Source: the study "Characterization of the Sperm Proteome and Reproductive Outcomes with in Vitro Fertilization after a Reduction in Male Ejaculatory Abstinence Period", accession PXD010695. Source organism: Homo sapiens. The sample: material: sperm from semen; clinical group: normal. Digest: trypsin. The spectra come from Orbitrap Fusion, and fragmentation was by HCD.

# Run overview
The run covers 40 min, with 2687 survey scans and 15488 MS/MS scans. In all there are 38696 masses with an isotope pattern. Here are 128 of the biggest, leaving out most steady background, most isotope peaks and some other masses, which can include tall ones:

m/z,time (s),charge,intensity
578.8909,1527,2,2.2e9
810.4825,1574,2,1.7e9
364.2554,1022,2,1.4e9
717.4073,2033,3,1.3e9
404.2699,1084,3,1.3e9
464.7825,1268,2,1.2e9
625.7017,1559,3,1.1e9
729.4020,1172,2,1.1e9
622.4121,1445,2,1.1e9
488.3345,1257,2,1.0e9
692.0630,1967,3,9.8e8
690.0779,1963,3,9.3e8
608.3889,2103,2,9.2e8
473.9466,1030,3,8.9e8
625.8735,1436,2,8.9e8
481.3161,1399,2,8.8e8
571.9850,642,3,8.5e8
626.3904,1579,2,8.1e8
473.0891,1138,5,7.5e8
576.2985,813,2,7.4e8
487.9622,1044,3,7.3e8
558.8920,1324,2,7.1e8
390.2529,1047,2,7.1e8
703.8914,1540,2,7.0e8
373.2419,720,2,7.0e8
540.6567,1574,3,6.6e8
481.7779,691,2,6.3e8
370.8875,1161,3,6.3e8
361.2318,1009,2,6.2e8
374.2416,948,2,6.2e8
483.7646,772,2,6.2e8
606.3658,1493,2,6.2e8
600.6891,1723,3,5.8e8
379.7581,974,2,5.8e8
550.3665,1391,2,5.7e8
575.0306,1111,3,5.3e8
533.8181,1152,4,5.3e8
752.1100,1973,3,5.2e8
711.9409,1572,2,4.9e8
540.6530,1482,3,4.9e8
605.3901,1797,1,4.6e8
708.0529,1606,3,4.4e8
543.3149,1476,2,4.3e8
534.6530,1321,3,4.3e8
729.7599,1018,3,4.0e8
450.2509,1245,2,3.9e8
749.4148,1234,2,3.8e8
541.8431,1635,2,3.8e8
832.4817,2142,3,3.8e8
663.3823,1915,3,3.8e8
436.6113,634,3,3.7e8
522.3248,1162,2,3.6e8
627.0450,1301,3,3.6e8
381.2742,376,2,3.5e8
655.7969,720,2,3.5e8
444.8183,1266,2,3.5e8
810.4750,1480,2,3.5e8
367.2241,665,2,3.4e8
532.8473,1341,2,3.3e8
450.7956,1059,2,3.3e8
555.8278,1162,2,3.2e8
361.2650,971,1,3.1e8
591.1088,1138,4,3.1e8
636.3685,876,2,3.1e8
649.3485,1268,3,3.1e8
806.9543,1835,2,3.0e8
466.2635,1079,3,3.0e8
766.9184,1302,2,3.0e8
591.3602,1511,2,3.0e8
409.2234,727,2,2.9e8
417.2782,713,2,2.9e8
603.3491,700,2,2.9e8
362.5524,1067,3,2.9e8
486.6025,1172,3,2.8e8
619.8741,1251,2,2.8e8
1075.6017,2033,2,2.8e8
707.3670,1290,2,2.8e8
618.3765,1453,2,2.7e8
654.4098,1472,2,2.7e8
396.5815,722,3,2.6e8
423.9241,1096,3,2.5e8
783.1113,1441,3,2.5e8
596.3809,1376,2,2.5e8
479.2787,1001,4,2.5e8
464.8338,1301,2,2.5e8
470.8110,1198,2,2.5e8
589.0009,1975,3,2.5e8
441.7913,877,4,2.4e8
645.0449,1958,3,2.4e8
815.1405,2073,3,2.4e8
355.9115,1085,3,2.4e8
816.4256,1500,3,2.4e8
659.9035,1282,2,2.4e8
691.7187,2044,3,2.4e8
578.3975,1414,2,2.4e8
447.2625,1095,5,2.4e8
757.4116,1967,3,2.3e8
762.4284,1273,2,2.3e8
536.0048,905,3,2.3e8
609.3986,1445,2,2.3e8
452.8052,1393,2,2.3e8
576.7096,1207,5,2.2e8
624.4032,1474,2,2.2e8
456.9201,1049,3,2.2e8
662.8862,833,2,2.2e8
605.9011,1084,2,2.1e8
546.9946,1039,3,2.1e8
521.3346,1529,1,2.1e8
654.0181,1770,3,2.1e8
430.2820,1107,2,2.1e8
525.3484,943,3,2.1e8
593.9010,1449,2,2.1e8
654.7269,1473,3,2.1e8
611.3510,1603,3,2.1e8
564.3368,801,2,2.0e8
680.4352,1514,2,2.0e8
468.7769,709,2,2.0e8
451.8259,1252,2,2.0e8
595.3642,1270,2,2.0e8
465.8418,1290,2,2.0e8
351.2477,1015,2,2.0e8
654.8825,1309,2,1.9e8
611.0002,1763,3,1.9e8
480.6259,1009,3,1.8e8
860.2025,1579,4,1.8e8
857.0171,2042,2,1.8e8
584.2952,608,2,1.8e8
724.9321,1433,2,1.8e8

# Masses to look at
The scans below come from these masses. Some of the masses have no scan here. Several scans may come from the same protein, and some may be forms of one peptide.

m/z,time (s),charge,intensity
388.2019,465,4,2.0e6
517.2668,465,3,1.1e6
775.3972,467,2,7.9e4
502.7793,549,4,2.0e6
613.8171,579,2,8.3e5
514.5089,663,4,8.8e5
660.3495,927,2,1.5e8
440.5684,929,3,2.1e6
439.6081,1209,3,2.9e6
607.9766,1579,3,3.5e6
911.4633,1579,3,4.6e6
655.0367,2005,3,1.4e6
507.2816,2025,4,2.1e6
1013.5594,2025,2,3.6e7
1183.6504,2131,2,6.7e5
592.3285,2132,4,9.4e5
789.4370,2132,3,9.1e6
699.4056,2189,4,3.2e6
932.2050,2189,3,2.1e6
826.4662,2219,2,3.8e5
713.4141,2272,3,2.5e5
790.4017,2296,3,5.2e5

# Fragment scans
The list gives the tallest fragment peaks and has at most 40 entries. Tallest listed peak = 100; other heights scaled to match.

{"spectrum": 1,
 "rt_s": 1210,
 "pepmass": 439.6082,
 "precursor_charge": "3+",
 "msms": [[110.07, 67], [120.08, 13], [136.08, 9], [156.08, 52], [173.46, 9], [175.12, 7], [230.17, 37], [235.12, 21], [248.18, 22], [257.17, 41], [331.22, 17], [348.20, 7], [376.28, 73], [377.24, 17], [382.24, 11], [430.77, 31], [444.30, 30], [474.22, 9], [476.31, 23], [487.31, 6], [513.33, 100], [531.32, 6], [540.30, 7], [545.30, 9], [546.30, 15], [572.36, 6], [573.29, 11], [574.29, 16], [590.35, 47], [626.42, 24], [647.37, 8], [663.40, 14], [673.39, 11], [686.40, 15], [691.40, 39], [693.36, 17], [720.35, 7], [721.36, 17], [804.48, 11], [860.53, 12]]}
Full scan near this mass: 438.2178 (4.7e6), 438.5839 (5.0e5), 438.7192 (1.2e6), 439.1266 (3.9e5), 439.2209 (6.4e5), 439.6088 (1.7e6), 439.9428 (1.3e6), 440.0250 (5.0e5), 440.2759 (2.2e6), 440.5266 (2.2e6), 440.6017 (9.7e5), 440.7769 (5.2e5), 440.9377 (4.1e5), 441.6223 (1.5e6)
Fragment annotation: 110.07 imm H, 120.08 imm F, 230.17 tag ion, 257.17 y2++, 376.28 y1, 377.24 b1, 476.31 b2, 513.33 y2, 590.35 b3, 626.42 y3, 663.40 a4, 673.39 b4-H2O, 691.40 b4, 804.48 b5
Suggested sequence: [TMT6plex]-FVNTLHK[TMT6plex]
Posterior probability: 99%
Source protein: Solute carrier family 15 member 2 (SLC15A2, Q16348)

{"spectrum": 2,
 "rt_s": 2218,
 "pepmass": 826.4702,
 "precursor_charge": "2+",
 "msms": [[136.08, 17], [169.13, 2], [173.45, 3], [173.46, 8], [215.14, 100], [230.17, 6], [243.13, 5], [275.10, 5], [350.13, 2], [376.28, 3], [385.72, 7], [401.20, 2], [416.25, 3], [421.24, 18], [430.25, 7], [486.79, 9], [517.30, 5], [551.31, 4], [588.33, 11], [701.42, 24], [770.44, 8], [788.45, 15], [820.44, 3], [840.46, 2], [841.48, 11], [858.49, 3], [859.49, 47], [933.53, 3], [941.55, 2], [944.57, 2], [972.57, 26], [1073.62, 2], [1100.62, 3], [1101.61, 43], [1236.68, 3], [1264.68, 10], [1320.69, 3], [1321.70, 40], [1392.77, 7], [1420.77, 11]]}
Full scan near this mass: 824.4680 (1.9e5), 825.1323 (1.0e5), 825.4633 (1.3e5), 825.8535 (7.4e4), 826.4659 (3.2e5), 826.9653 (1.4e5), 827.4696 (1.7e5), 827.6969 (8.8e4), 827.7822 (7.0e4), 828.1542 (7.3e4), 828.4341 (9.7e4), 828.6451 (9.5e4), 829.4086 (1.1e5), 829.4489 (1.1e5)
Fragment annotation: -
Suggested sequence: unidentified

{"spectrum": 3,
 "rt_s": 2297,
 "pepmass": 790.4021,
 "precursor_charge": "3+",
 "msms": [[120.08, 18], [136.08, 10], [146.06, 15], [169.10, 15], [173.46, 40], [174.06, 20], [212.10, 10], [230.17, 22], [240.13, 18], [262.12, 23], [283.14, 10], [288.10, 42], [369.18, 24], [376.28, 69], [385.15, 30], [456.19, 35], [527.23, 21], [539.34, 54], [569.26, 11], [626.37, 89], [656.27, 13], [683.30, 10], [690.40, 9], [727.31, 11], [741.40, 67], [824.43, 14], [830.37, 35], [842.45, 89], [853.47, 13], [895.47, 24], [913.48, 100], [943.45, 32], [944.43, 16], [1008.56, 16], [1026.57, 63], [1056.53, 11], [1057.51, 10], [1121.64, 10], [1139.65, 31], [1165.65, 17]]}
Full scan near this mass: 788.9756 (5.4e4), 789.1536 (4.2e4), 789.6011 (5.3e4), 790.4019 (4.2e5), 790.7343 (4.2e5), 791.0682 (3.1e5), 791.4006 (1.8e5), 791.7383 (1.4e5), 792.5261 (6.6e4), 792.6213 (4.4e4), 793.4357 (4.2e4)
Fragment annotation: 120.08 imm F, 136.08 imm Y, 146.06 a1, 169.10 int(PA), 174.06 b1, 212.10 int(NP), 230.17 tag ion, 240.13 int(PAA), 262.12 int(FN), 283.14 int(NPA), 288.10 b2, 369.18 int(PAAE), 376.28 y1, 385.15 b3, 456.19 b4, 527.23 b5, 539.34 y2, 569.26 int(PAAEAE), 626.37 y3, 656.27 b6, 727.31 b7, 741.40 y4, 824.43 y5-H2O, 842.45 y5, 895.47 y6-H2O, 913.48 y6, 1008.56 y7-H2O, 1026.57 y7, 1121.64 y8-H2O, 1139.65 y8
Suggested sequence: [Acetyl]-MNPAAEAEFNILLATDSYK[TMT6plex]
Posterior probability: 99%
Source protein: Nicotinamide phosphoribosyltransferase (NAMPT, P43490)

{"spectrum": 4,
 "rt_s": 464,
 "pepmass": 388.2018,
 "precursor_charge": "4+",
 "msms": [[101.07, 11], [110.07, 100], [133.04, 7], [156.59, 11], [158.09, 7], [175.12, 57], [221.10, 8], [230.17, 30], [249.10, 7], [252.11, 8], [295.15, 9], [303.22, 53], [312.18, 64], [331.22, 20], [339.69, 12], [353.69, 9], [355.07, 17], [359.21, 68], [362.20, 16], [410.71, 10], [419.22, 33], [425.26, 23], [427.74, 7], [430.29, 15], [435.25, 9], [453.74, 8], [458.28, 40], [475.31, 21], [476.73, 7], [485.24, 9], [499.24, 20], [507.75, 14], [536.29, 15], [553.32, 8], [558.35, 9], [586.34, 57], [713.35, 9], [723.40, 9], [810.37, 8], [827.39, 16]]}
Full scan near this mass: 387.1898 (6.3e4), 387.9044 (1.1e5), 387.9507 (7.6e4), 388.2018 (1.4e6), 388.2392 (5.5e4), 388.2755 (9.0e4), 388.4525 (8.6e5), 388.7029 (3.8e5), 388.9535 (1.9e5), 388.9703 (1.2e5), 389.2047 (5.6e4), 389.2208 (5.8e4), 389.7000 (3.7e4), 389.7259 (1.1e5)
Fragment annotation: 101.07 imm Q, 110.07 imm H, 133.04 imm C(cam), 156.59 y2++, 158.09 y1-NH3, 175.12 y1, 230.17 tag ion, 252.11 int(HN), 295.15 y2-NH3, 312.18 y2, 331.22 a1, 353.69 b4-NH3++, 359.21 b1, 362.20 b4++, 410.71 b5-NH3++, 419.22 b5++, 425.26 y3, 430.29 a2, 458.28 b2, 499.24 b6++, 536.29 y4-NH3, 553.32 y4, 558.35 a3, 586.34 b3, 713.35 y5, 723.40 b4, 810.37 y6-NH3, 827.39 y6
Suggested sequence: [TMT6plex]-EVQHNC[Carbamidomethyl]QLHR
Posterior probability: 99%
Source protein: PTB domain-containing engulfment adapter protein 1 (GULP1, Q9UBP9)

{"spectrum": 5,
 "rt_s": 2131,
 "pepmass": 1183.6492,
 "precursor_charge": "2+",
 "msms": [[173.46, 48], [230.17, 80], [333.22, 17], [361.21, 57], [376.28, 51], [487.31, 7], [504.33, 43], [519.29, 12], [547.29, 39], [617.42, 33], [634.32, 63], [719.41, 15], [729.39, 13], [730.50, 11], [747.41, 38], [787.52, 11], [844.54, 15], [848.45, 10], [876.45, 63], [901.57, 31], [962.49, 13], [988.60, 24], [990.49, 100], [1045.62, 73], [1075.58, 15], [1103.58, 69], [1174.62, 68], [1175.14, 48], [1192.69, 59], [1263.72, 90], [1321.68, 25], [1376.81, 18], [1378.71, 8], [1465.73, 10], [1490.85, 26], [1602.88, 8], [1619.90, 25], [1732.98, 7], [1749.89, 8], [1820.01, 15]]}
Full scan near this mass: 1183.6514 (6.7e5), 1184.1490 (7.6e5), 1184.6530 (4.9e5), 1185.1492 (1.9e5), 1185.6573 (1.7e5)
Fragment annotation: 230.17 tag ion, 333.22 a1, 361.21 b1, 376.28 y1, 487.31 y2-NH3, 504.33 y2, 519.29 a2, 547.29 b2, 617.42 y3, 634.32 b3, 719.41 a4, 729.39 b4-H2O, 730.50 y4, 747.41 b4, 787.52 y5, 844.54 y6, 848.45 a5, 876.45 b5, 901.57 y7, 962.49 a6, 988.60 y8, 990.49 b6, 1045.62 y9, 1075.58 a7, 1103.58 b7, 1174.62 b8, 1175.14 p-NH3++, 1192.69 y10, 1263.72 y11, 1321.68 b9, 1376.81 y12, 1378.71 b10, 1465.73 b11, 1490.85 y13, 1602.88 y14-NH3, 1619.90 y14, 1732.98 y15, 1749.89 b15, 1820.01 y16
Suggested sequence: [TMT6plex]-MWSIENIAFGSGGGLLQK[TMT6plex]
Posterior probability: 99%
Source protein: Nicotinamide phosphoribosyltransferase (NAMPT, P43490)

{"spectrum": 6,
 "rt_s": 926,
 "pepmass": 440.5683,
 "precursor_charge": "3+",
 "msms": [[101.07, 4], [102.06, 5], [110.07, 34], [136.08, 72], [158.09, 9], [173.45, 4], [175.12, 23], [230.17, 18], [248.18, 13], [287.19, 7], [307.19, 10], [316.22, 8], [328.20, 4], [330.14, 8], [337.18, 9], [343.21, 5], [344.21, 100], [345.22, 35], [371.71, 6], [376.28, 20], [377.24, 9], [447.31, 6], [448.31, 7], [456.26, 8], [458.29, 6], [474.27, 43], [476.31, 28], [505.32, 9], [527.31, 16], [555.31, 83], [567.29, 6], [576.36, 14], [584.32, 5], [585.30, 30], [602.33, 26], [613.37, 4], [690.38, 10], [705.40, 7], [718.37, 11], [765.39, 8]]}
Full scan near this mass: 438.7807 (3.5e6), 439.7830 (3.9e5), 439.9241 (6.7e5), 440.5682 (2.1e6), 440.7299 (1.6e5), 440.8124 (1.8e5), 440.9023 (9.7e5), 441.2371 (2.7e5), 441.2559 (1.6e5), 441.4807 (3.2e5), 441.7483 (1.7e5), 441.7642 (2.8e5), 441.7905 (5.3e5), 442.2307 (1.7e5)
Fragment annotation: 101.07 imm Q, 102.06 imm E, 136.08 imm Y, 158.09 y1-NH3, 175.12 y1, 230.17 tag ion, 287.19 b1, 316.22 a2, 328.20 y3-NH3, 344.21 b2, 345.22 y3, 456.26 y4-H2O, 474.27 y4, 527.31 a4, 555.31 b4, 584.32 y5-H2O, 585.30 y5-NH3, 602.33 y5, 690.38 a5, 718.37 b5, 765.39 y6
Suggested sequence: [TMT6plex]-GGPNYQEGLR
Posterior probability: 99%
Source protein: ATP-citrate synthase (ACLY, P53396)

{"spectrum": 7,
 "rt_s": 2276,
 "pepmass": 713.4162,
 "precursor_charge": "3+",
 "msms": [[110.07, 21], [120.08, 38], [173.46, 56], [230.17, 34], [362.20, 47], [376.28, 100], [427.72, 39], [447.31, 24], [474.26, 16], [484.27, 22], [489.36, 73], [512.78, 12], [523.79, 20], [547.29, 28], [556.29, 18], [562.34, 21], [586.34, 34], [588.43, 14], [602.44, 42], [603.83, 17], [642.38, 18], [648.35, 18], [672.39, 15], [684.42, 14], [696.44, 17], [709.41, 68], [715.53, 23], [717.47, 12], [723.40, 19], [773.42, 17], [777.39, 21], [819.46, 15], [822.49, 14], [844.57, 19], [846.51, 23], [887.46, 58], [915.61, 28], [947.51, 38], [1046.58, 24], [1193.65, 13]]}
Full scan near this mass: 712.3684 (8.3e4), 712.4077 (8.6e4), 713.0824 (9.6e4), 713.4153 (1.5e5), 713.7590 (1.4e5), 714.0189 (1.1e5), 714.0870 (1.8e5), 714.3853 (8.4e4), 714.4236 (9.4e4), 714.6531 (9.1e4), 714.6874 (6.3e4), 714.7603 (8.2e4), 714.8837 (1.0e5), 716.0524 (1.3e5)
Fragment annotation: 120.08 imm F, 230.17 tag ion, 376.28 y1, 489.36 y2, 588.43 y3, 672.39 b4, 717.47 y4, 819.46 b5, 846.51 y5, 947.51 b6, 1046.58 b7, 1193.65 b8
Suggested sequence: [TMT6plex]-QINSFQVFVEEVLK[TMT6plex]
Posterior probability: 99%
Source protein: BTB/POZ domain-containing protein KCTD21 (KCTD21, Q4G0X4)
Probably mixed in: [TMT6plex]-DGALHMIGSLAEILLK[TMT6plex] [z=3] - 586.34 b4, 602.44 y3, 715.53 y4, 723.40 b5, 844.57 y5, 915.61 y6

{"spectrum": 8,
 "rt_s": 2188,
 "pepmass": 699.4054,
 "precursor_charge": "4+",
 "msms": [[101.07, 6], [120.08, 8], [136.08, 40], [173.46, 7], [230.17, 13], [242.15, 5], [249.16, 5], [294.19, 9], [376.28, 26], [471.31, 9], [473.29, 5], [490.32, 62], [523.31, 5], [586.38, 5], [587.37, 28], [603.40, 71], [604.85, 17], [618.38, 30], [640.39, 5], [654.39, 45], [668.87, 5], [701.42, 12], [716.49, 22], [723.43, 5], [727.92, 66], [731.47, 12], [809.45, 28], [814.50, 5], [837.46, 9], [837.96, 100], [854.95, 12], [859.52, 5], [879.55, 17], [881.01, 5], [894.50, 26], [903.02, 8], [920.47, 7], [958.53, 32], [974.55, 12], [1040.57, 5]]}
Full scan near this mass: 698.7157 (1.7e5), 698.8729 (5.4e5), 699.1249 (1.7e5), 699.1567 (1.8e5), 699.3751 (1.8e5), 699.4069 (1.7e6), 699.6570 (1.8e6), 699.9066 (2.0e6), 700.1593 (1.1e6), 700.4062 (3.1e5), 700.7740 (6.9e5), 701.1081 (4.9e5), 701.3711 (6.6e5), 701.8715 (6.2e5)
Fragment annotation: 101.07 imm Q, 120.08 imm F, 136.08 imm Y, 230.17 tag ion, 242.15 int(LQ), 376.28 y1, 473.29 y2-NH3, 490.32 y2, 586.38 y3-NH3, 603.40 y3, 604.85 b6++, 654.39 b7++, 716.49 y4, 727.92 b8++, 809.45 b9++, 837.96 b10++, 879.55 y5, 894.50 b11++, 958.53 b12++
Suggested sequence: [TMT6plex]-VK[TMT6plex]YEETVFYGLQYILNK[TMT6plex]
Posterior probability: 99%
Source protein: Nicotinamide phosphoribosyltransferase (NAMPT, P43490)

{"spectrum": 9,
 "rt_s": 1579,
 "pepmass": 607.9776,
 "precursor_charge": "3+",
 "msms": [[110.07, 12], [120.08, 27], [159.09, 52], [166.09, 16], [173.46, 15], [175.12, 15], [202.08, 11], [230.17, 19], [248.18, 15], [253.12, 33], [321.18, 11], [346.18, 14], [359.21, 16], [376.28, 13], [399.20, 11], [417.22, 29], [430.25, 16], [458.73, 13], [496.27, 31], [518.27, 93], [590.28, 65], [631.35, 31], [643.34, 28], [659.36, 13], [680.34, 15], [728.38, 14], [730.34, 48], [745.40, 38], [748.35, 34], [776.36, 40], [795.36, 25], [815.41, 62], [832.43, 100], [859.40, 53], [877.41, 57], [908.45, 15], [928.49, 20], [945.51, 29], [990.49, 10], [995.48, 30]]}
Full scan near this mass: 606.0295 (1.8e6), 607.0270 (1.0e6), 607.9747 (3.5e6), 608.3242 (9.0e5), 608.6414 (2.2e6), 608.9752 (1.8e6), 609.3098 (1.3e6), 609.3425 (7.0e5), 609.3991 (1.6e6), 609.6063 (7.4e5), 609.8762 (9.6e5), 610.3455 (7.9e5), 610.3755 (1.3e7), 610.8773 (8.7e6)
Fragment annotation: 159.09 imm W, 175.12 y1, 202.08 int(SN), 230.17 tag ion, 346.18 y3, 359.21 b1, 417.22 y4, 430.25 b2, 518.27 y5, 590.28 b3, 631.35 y6, 728.38 y7-NH3, 745.40 y7, 776.36 b4, 815.41 y8-NH3, 832.43 y8, 859.40 b5-H2O, 877.41 b5, 928.49 y9-NH3, 945.51 y9, 990.49 b6
Suggested sequence: [TMT6plex]-EAC[Carbamidomethyl]WTISNITAGNR
Posterior probability: 99%
Source protein: Importin subunit alpha-5 (KPNA1, P52294) (or a close relative)

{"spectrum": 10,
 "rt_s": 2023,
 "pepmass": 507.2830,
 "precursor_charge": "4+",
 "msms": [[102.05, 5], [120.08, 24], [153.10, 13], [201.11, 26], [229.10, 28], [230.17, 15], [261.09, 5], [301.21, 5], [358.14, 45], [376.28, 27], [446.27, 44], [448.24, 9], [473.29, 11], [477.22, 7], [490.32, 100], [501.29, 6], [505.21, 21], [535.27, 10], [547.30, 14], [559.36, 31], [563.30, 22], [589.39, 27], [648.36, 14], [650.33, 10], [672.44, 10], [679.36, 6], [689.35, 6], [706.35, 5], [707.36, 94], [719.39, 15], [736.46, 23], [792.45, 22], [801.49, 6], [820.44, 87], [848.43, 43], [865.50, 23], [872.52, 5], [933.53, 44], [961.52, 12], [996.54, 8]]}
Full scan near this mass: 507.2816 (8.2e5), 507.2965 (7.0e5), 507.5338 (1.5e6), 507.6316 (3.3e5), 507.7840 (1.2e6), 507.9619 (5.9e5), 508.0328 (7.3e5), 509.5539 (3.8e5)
Fragment annotation: 102.05 imm E, 120.08 imm F, 201.11 int(PM-CO), 229.10 int(PM), 230.17 tag ion, 261.09 int(ME), 301.21 b1, 358.14 int(PME), 376.28 y1, 473.29 y2-NH3, 490.32 y2, 505.21 int(PMEF), 547.30 y7++, 563.30 b3, 589.39 y3, 650.33 b4, 679.36 a5, 689.35 b5-H2O, 707.36 b5, 736.46 y4, 792.45 a6, 820.44 b6, 865.50 y5, 933.53 b7, 996.54 y6
Suggested sequence: [TMT6plex]-AFDSGIIPMEFVNK[TMT6plex]
Posterior probability: 99%
Source protein: ATP-citrate synthase (ACLY, P53396)

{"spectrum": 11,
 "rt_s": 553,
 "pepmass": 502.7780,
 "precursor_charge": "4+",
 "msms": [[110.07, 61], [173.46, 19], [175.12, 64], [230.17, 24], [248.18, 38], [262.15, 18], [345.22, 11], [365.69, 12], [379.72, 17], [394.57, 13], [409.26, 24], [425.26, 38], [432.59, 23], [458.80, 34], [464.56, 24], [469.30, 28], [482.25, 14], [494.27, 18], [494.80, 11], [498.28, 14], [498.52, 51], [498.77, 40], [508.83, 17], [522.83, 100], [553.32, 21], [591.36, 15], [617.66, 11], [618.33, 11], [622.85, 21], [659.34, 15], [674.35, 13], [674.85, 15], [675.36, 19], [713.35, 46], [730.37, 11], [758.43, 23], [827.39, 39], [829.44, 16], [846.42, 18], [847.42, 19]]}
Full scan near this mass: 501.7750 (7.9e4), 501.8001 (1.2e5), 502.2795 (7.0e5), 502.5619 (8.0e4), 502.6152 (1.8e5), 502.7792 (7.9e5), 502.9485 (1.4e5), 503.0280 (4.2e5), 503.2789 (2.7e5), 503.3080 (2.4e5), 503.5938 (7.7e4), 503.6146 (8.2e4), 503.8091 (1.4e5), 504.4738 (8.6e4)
Relative to scan 4, the neutral mass is about 458.30 Da heavier. Shared peaks include scan 4's y1, y3, y4, y5 and y6. Moved by the same mass, divided by the ion's charge: scan 4's b4++ to 591.36 (b6++ here).
Fragment annotation: 110.07 imm H, 175.12 y1, 230.17 tag ion, 394.57 b6+++, 409.26 b3++, 425.26 y3, 432.59 b7+++, 458.80 b4++, 498.28 p-H2O++++, 498.52 p-NH3++++, 498.77 p-NH3++++ 13C, 522.83 b5++, 553.32 y4, 591.36 b6++, 713.35 y5, 827.39 y6
Suggested sequence: [TMT6plex]-TK[TMT6plex]EVQHNC[Carbamidomethyl]QLHR
Posterior probability: 99%
Source protein: PTB domain-containing engulfment adapter protein 1 (GULP1, Q9UBP9)

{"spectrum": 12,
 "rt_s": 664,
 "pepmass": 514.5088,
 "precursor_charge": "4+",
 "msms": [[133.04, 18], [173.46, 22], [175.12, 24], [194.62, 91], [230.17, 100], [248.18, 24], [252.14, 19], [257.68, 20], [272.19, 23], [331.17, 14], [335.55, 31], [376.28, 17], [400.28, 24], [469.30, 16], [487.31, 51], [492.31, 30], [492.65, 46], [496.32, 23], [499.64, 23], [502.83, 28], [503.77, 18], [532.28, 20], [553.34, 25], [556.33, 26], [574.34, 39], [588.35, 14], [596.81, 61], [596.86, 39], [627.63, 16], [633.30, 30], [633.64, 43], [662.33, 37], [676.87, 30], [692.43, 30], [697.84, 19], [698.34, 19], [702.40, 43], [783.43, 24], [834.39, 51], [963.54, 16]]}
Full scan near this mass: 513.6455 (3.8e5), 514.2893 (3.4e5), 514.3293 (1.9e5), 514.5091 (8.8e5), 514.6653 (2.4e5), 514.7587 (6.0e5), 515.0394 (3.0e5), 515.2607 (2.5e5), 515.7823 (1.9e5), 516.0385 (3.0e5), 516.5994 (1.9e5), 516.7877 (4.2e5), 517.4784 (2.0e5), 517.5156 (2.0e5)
Fragment annotation: 133.04 imm C(cam), 175.12 y1, 194.62 y3++, 230.17 tag ion, 252.14 y4++, 331.17 y6++, 503.77 b5++, 532.28 b6++, 596.81 b7++, 662.33 b8++, 697.84 b9++, 698.34 b9++ 13C, 834.39 b12++
Suggested sequence: [TMT6plex]-DSC[Carbamidomethyl]GK[TMT6plex]GEMATGN[Deamidated]GRR
Posterior probability: 98%
Source protein: Prefoldin subunit 3 (VBP1, P61758)

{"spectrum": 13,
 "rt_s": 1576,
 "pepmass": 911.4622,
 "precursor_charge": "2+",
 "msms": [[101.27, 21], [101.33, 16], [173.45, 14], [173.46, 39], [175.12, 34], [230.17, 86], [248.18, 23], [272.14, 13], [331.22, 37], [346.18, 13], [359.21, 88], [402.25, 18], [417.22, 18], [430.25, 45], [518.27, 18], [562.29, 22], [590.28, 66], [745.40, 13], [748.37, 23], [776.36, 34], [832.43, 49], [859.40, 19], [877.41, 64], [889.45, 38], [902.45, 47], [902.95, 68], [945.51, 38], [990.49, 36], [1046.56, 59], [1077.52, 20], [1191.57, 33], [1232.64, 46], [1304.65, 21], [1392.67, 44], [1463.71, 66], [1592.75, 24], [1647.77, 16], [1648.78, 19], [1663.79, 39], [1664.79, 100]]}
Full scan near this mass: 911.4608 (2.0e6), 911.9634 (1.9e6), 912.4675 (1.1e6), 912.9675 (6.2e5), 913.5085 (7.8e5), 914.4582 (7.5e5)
Same neutral mass as scan 9, at another charge and at about the same time. Shared peaks include scan 9's b6, y1, y3, y4, y5, y7, y8 and y9.
Fragment annotation: 175.12 y1, 230.17 tag ion, 272.14 y2-NH3, 331.22 a1, 346.18 y3, 359.21 b1, 402.25 a2, 417.22 y4, 430.25 b2, 518.27 y5, 562.29 a3, 590.28 b3, 745.40 y7, 748.37 a4, 776.36 b4, 832.43 y8, 859.40 b5-H2O, 877.41 b5, 902.45 p-H2O++, 902.95 p-NH3++, 945.51 y9, 990.49 b6, 1046.56 y10, 1077.52 b7, 1191.57 b8, 1232.64 y11, 1304.65 b9, 1392.67 y12, 1463.71 y13
Suggested sequence: [TMT6plex]-EAC[Carbamidomethyl]WTISNITAGNR
Posterior probability: 99%
Source protein: Importin subunit alpha-5 (KPNA1, P52294) (or a close relative)

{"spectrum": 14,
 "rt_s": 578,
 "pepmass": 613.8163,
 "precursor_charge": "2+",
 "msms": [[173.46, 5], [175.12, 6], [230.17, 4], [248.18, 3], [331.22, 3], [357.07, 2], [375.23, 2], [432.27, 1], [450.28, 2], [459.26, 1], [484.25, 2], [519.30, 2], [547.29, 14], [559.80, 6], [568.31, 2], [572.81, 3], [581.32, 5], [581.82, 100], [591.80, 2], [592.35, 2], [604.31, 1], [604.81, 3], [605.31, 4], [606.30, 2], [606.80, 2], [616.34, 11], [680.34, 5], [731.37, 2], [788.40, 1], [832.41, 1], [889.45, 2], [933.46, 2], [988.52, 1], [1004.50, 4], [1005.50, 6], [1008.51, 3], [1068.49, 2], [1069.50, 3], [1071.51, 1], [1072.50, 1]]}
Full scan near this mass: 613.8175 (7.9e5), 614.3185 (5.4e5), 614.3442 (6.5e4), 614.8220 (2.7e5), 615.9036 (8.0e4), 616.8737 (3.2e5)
Fragment annotation: 175.12 y1, 230.17 tag ion, 331.22 b1, 375.23 y3, 432.27 b2, 459.26 y4-NH3, 519.30 a3, 547.29 b3, 581.82 p-CH4SO++, 604.31 b4, 604.81 p-H2O++, 605.31 p-H2O++ 13C, 616.34 y6-CH4SO, 680.34 y6, 731.37 y7-CH4SO, 788.40 b6-CH4SO, 832.41 y8-CH4SO, 889.45 b7-CH4SO, 988.52 b8-CH4SO
Suggested sequence: [TMT6plex]-TTN[Deamidated]GM[Oxidation]TTVR
Posterior probability: 99%
Source protein: Solute carrier family 15 member 2 (SLC15A2, Q16348)

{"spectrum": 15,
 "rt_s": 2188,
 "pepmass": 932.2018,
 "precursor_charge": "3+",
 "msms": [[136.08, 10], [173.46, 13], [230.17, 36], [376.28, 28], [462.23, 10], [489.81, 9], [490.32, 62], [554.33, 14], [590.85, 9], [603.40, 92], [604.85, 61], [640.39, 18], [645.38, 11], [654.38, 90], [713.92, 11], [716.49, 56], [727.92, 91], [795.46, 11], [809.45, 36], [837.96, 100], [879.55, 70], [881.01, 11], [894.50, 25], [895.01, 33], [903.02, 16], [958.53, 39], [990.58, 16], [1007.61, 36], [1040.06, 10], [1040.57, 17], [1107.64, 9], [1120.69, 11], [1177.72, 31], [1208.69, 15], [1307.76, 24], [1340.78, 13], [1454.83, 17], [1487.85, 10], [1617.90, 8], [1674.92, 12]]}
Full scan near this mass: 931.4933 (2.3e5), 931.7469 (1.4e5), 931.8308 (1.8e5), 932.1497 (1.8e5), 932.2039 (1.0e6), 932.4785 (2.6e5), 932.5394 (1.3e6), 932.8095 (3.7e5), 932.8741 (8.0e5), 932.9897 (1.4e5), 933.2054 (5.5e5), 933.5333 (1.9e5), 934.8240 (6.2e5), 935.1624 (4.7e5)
Same neutral mass as scan 8, in a different charge state and at about the same time. Recurring here: scan 8's b10++, b11++, b12++, y1, y2, y3, y4 and y5.
Fragment annotation: 136.08 imm Y, 230.17 tag ion, 376.28 y1, 462.23 int(YGLQ), 489.81 b4++, 490.32 y2, 554.33 b5++, 603.40 y3, 604.85 b6++, 645.38 b7-H2O++, 654.38 b7++, 716.49 y4, 727.92 b8++, 809.45 b9++, 837.96 b10++, 879.55 y5, 894.50 b11++, 895.01 b11++ 13C, 958.53 b12++, 990.58 y6-NH3, 1007.61 y6, 1040.06 b13++, 1040.57 b13++ 13C, 1107.64 b5, 1120.69 y7, 1177.72 y8, 1208.69 b6, 1307.76 b7, 1340.78 y9, 1454.83 b8, 1487.85 y10, 1617.90 b9, 1674.92 b10
Suggested sequence: [TMT6plex]-VK[TMT6plex]YEETVFYGLQYILNK[TMT6plex]
Posterior probability: 99%
Source protein: Nicotinamide phosphoribosyltransferase (NAMPT, P43490)

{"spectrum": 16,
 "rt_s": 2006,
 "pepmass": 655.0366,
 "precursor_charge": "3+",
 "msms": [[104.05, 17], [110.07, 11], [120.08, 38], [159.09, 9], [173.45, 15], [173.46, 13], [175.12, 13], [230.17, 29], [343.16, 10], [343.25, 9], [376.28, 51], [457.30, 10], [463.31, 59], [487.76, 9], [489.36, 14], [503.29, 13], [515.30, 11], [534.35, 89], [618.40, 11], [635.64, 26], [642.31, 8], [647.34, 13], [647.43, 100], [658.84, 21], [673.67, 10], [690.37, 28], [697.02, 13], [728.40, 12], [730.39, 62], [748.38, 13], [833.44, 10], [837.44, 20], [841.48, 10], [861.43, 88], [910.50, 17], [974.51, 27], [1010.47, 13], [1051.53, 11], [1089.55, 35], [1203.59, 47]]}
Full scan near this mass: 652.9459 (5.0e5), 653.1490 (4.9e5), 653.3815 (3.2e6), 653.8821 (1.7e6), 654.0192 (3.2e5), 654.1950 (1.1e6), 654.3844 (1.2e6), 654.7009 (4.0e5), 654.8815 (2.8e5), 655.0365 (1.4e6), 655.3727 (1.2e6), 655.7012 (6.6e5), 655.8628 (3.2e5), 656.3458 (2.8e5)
Fragment annotation: 104.05 imm M, 230.17 tag ion, 343.16 int(LDN), 343.25 b1, 376.28 y1, 463.31 y2, 515.30 b3, 534.35 y3, 647.43 y4, 730.39 b6, 833.44 a7, 861.43 b7, 974.51 b8, 1089.55 b9, 1203.59 b10
Suggested sequence: [TMT6plex]-IGN[Deamidated]TGGMLDNILASK[TMT6plex]
Posterior probability: 98%
Source protein: ATP-citrate synthase (ACLY, P53396)

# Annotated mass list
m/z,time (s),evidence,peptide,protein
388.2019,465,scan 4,[TMT6plex]-EVQHNC[Carbamidomethyl]QLHR,GULP1
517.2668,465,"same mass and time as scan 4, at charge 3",[TMT6plex]-EVQHNC[Carbamidomethyl]QLHR,GULP1
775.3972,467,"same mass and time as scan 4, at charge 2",[TMT6plex]-EVQHNC[Carbamidomethyl]QLHR,GULP1
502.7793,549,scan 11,[TMT6plex]-TK[TMT6plex]EVQHNC[Carbamidomethyl]QLHR,GULP1
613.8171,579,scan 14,[TMT6plex]-TTN[Deamidated]GM[Oxidation]TTVR,SLC15A2
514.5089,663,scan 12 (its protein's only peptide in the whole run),[TMT6plex]-DSC[Carbamidomethyl]GK[TMT6plex]GEMATGN[Deamidated]GRR,VBP1 (rests on one peptide)
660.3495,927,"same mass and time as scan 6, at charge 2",[TMT6plex]-GGPNYQEGLR,ACLY
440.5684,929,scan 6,[TMT6plex]-GGPNYQEGLR,ACLY
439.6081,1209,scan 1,[TMT6plex]-FVNTLHK[TMT6plex],SLC15A2
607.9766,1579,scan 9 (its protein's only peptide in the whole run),[TMT6plex]-EAC[Carbamidomethyl]WTISNITAGNR,KPNA1 (or a close relative) (rests on one peptide)
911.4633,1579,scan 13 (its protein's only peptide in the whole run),[TMT6plex]-EAC[Carbamidomethyl]WTISNITAGNR,KPNA1 (or a close relative) (rests on one peptide)
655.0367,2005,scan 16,[TMT6plex]-IGN[Deamidated]TGGMLDNILASK[TMT6plex],ACLY
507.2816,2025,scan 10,[TMT6plex]-AFDSGIIPMEFVNK[TMT6plex],ACLY
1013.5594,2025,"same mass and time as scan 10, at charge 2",[TMT6plex]-AFDSGIIPMEFVNK[TMT6plex],ACLY
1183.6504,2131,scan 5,[TMT6plex]-MWSIENIAFGSGGGLLQK[TMT6plex],NAMPT
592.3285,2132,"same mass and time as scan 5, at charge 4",[TMT6plex]-MWSIENIAFGSGGGLLQK[TMT6plex],NAMPT
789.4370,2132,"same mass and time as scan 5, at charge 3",[TMT6plex]-MWSIENIAFGSGGGLLQK[TMT6plex],NAMPT
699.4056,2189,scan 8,[TMT6plex]-VK[TMT6plex]YEETVFYGLQYILNK[TMT6plex],NAMPT
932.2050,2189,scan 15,[TMT6plex]-VK[TMT6plex]YEETVFYGLQYILNK[TMT6plex],NAMPT
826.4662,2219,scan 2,unassigned,-
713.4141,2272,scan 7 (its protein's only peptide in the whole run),[TMT6plex]-QINSFQVFVEEVLK[TMT6plex],KCTD21 (rests on one peptide)
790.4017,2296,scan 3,[Acetyl]-MNPAAEAEFNILLATDSYK[TMT6plex],NAMPT

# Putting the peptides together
- Scans 1 and 14: 2 peptides of Solute carrier family 15 member 2 (SLC15A2, Q16348). These scans cover residues 510-525 of its 729 residues.
- Scans 3, 5, 8 and 15: 3 peptides of Nicotinamide phosphoribosyltransferase (NAMPT, P43490). These scans cover residues 1-19, 52-68 and 372-389 of its 491 residues.
- Scans 4 and 11: 2 peptides of PTB domain-containing engulfment adapter protein 1 (GULP1, Q9UBP9). These scans cover residues 86-97 of its 304 residues.
- Scans 6, 10 and 16: 3 peptides of ATP-citrate synthase (ACLY, P53396). These scans cover residues 380-389, 636-650 and 949-962 of its 1101 residues.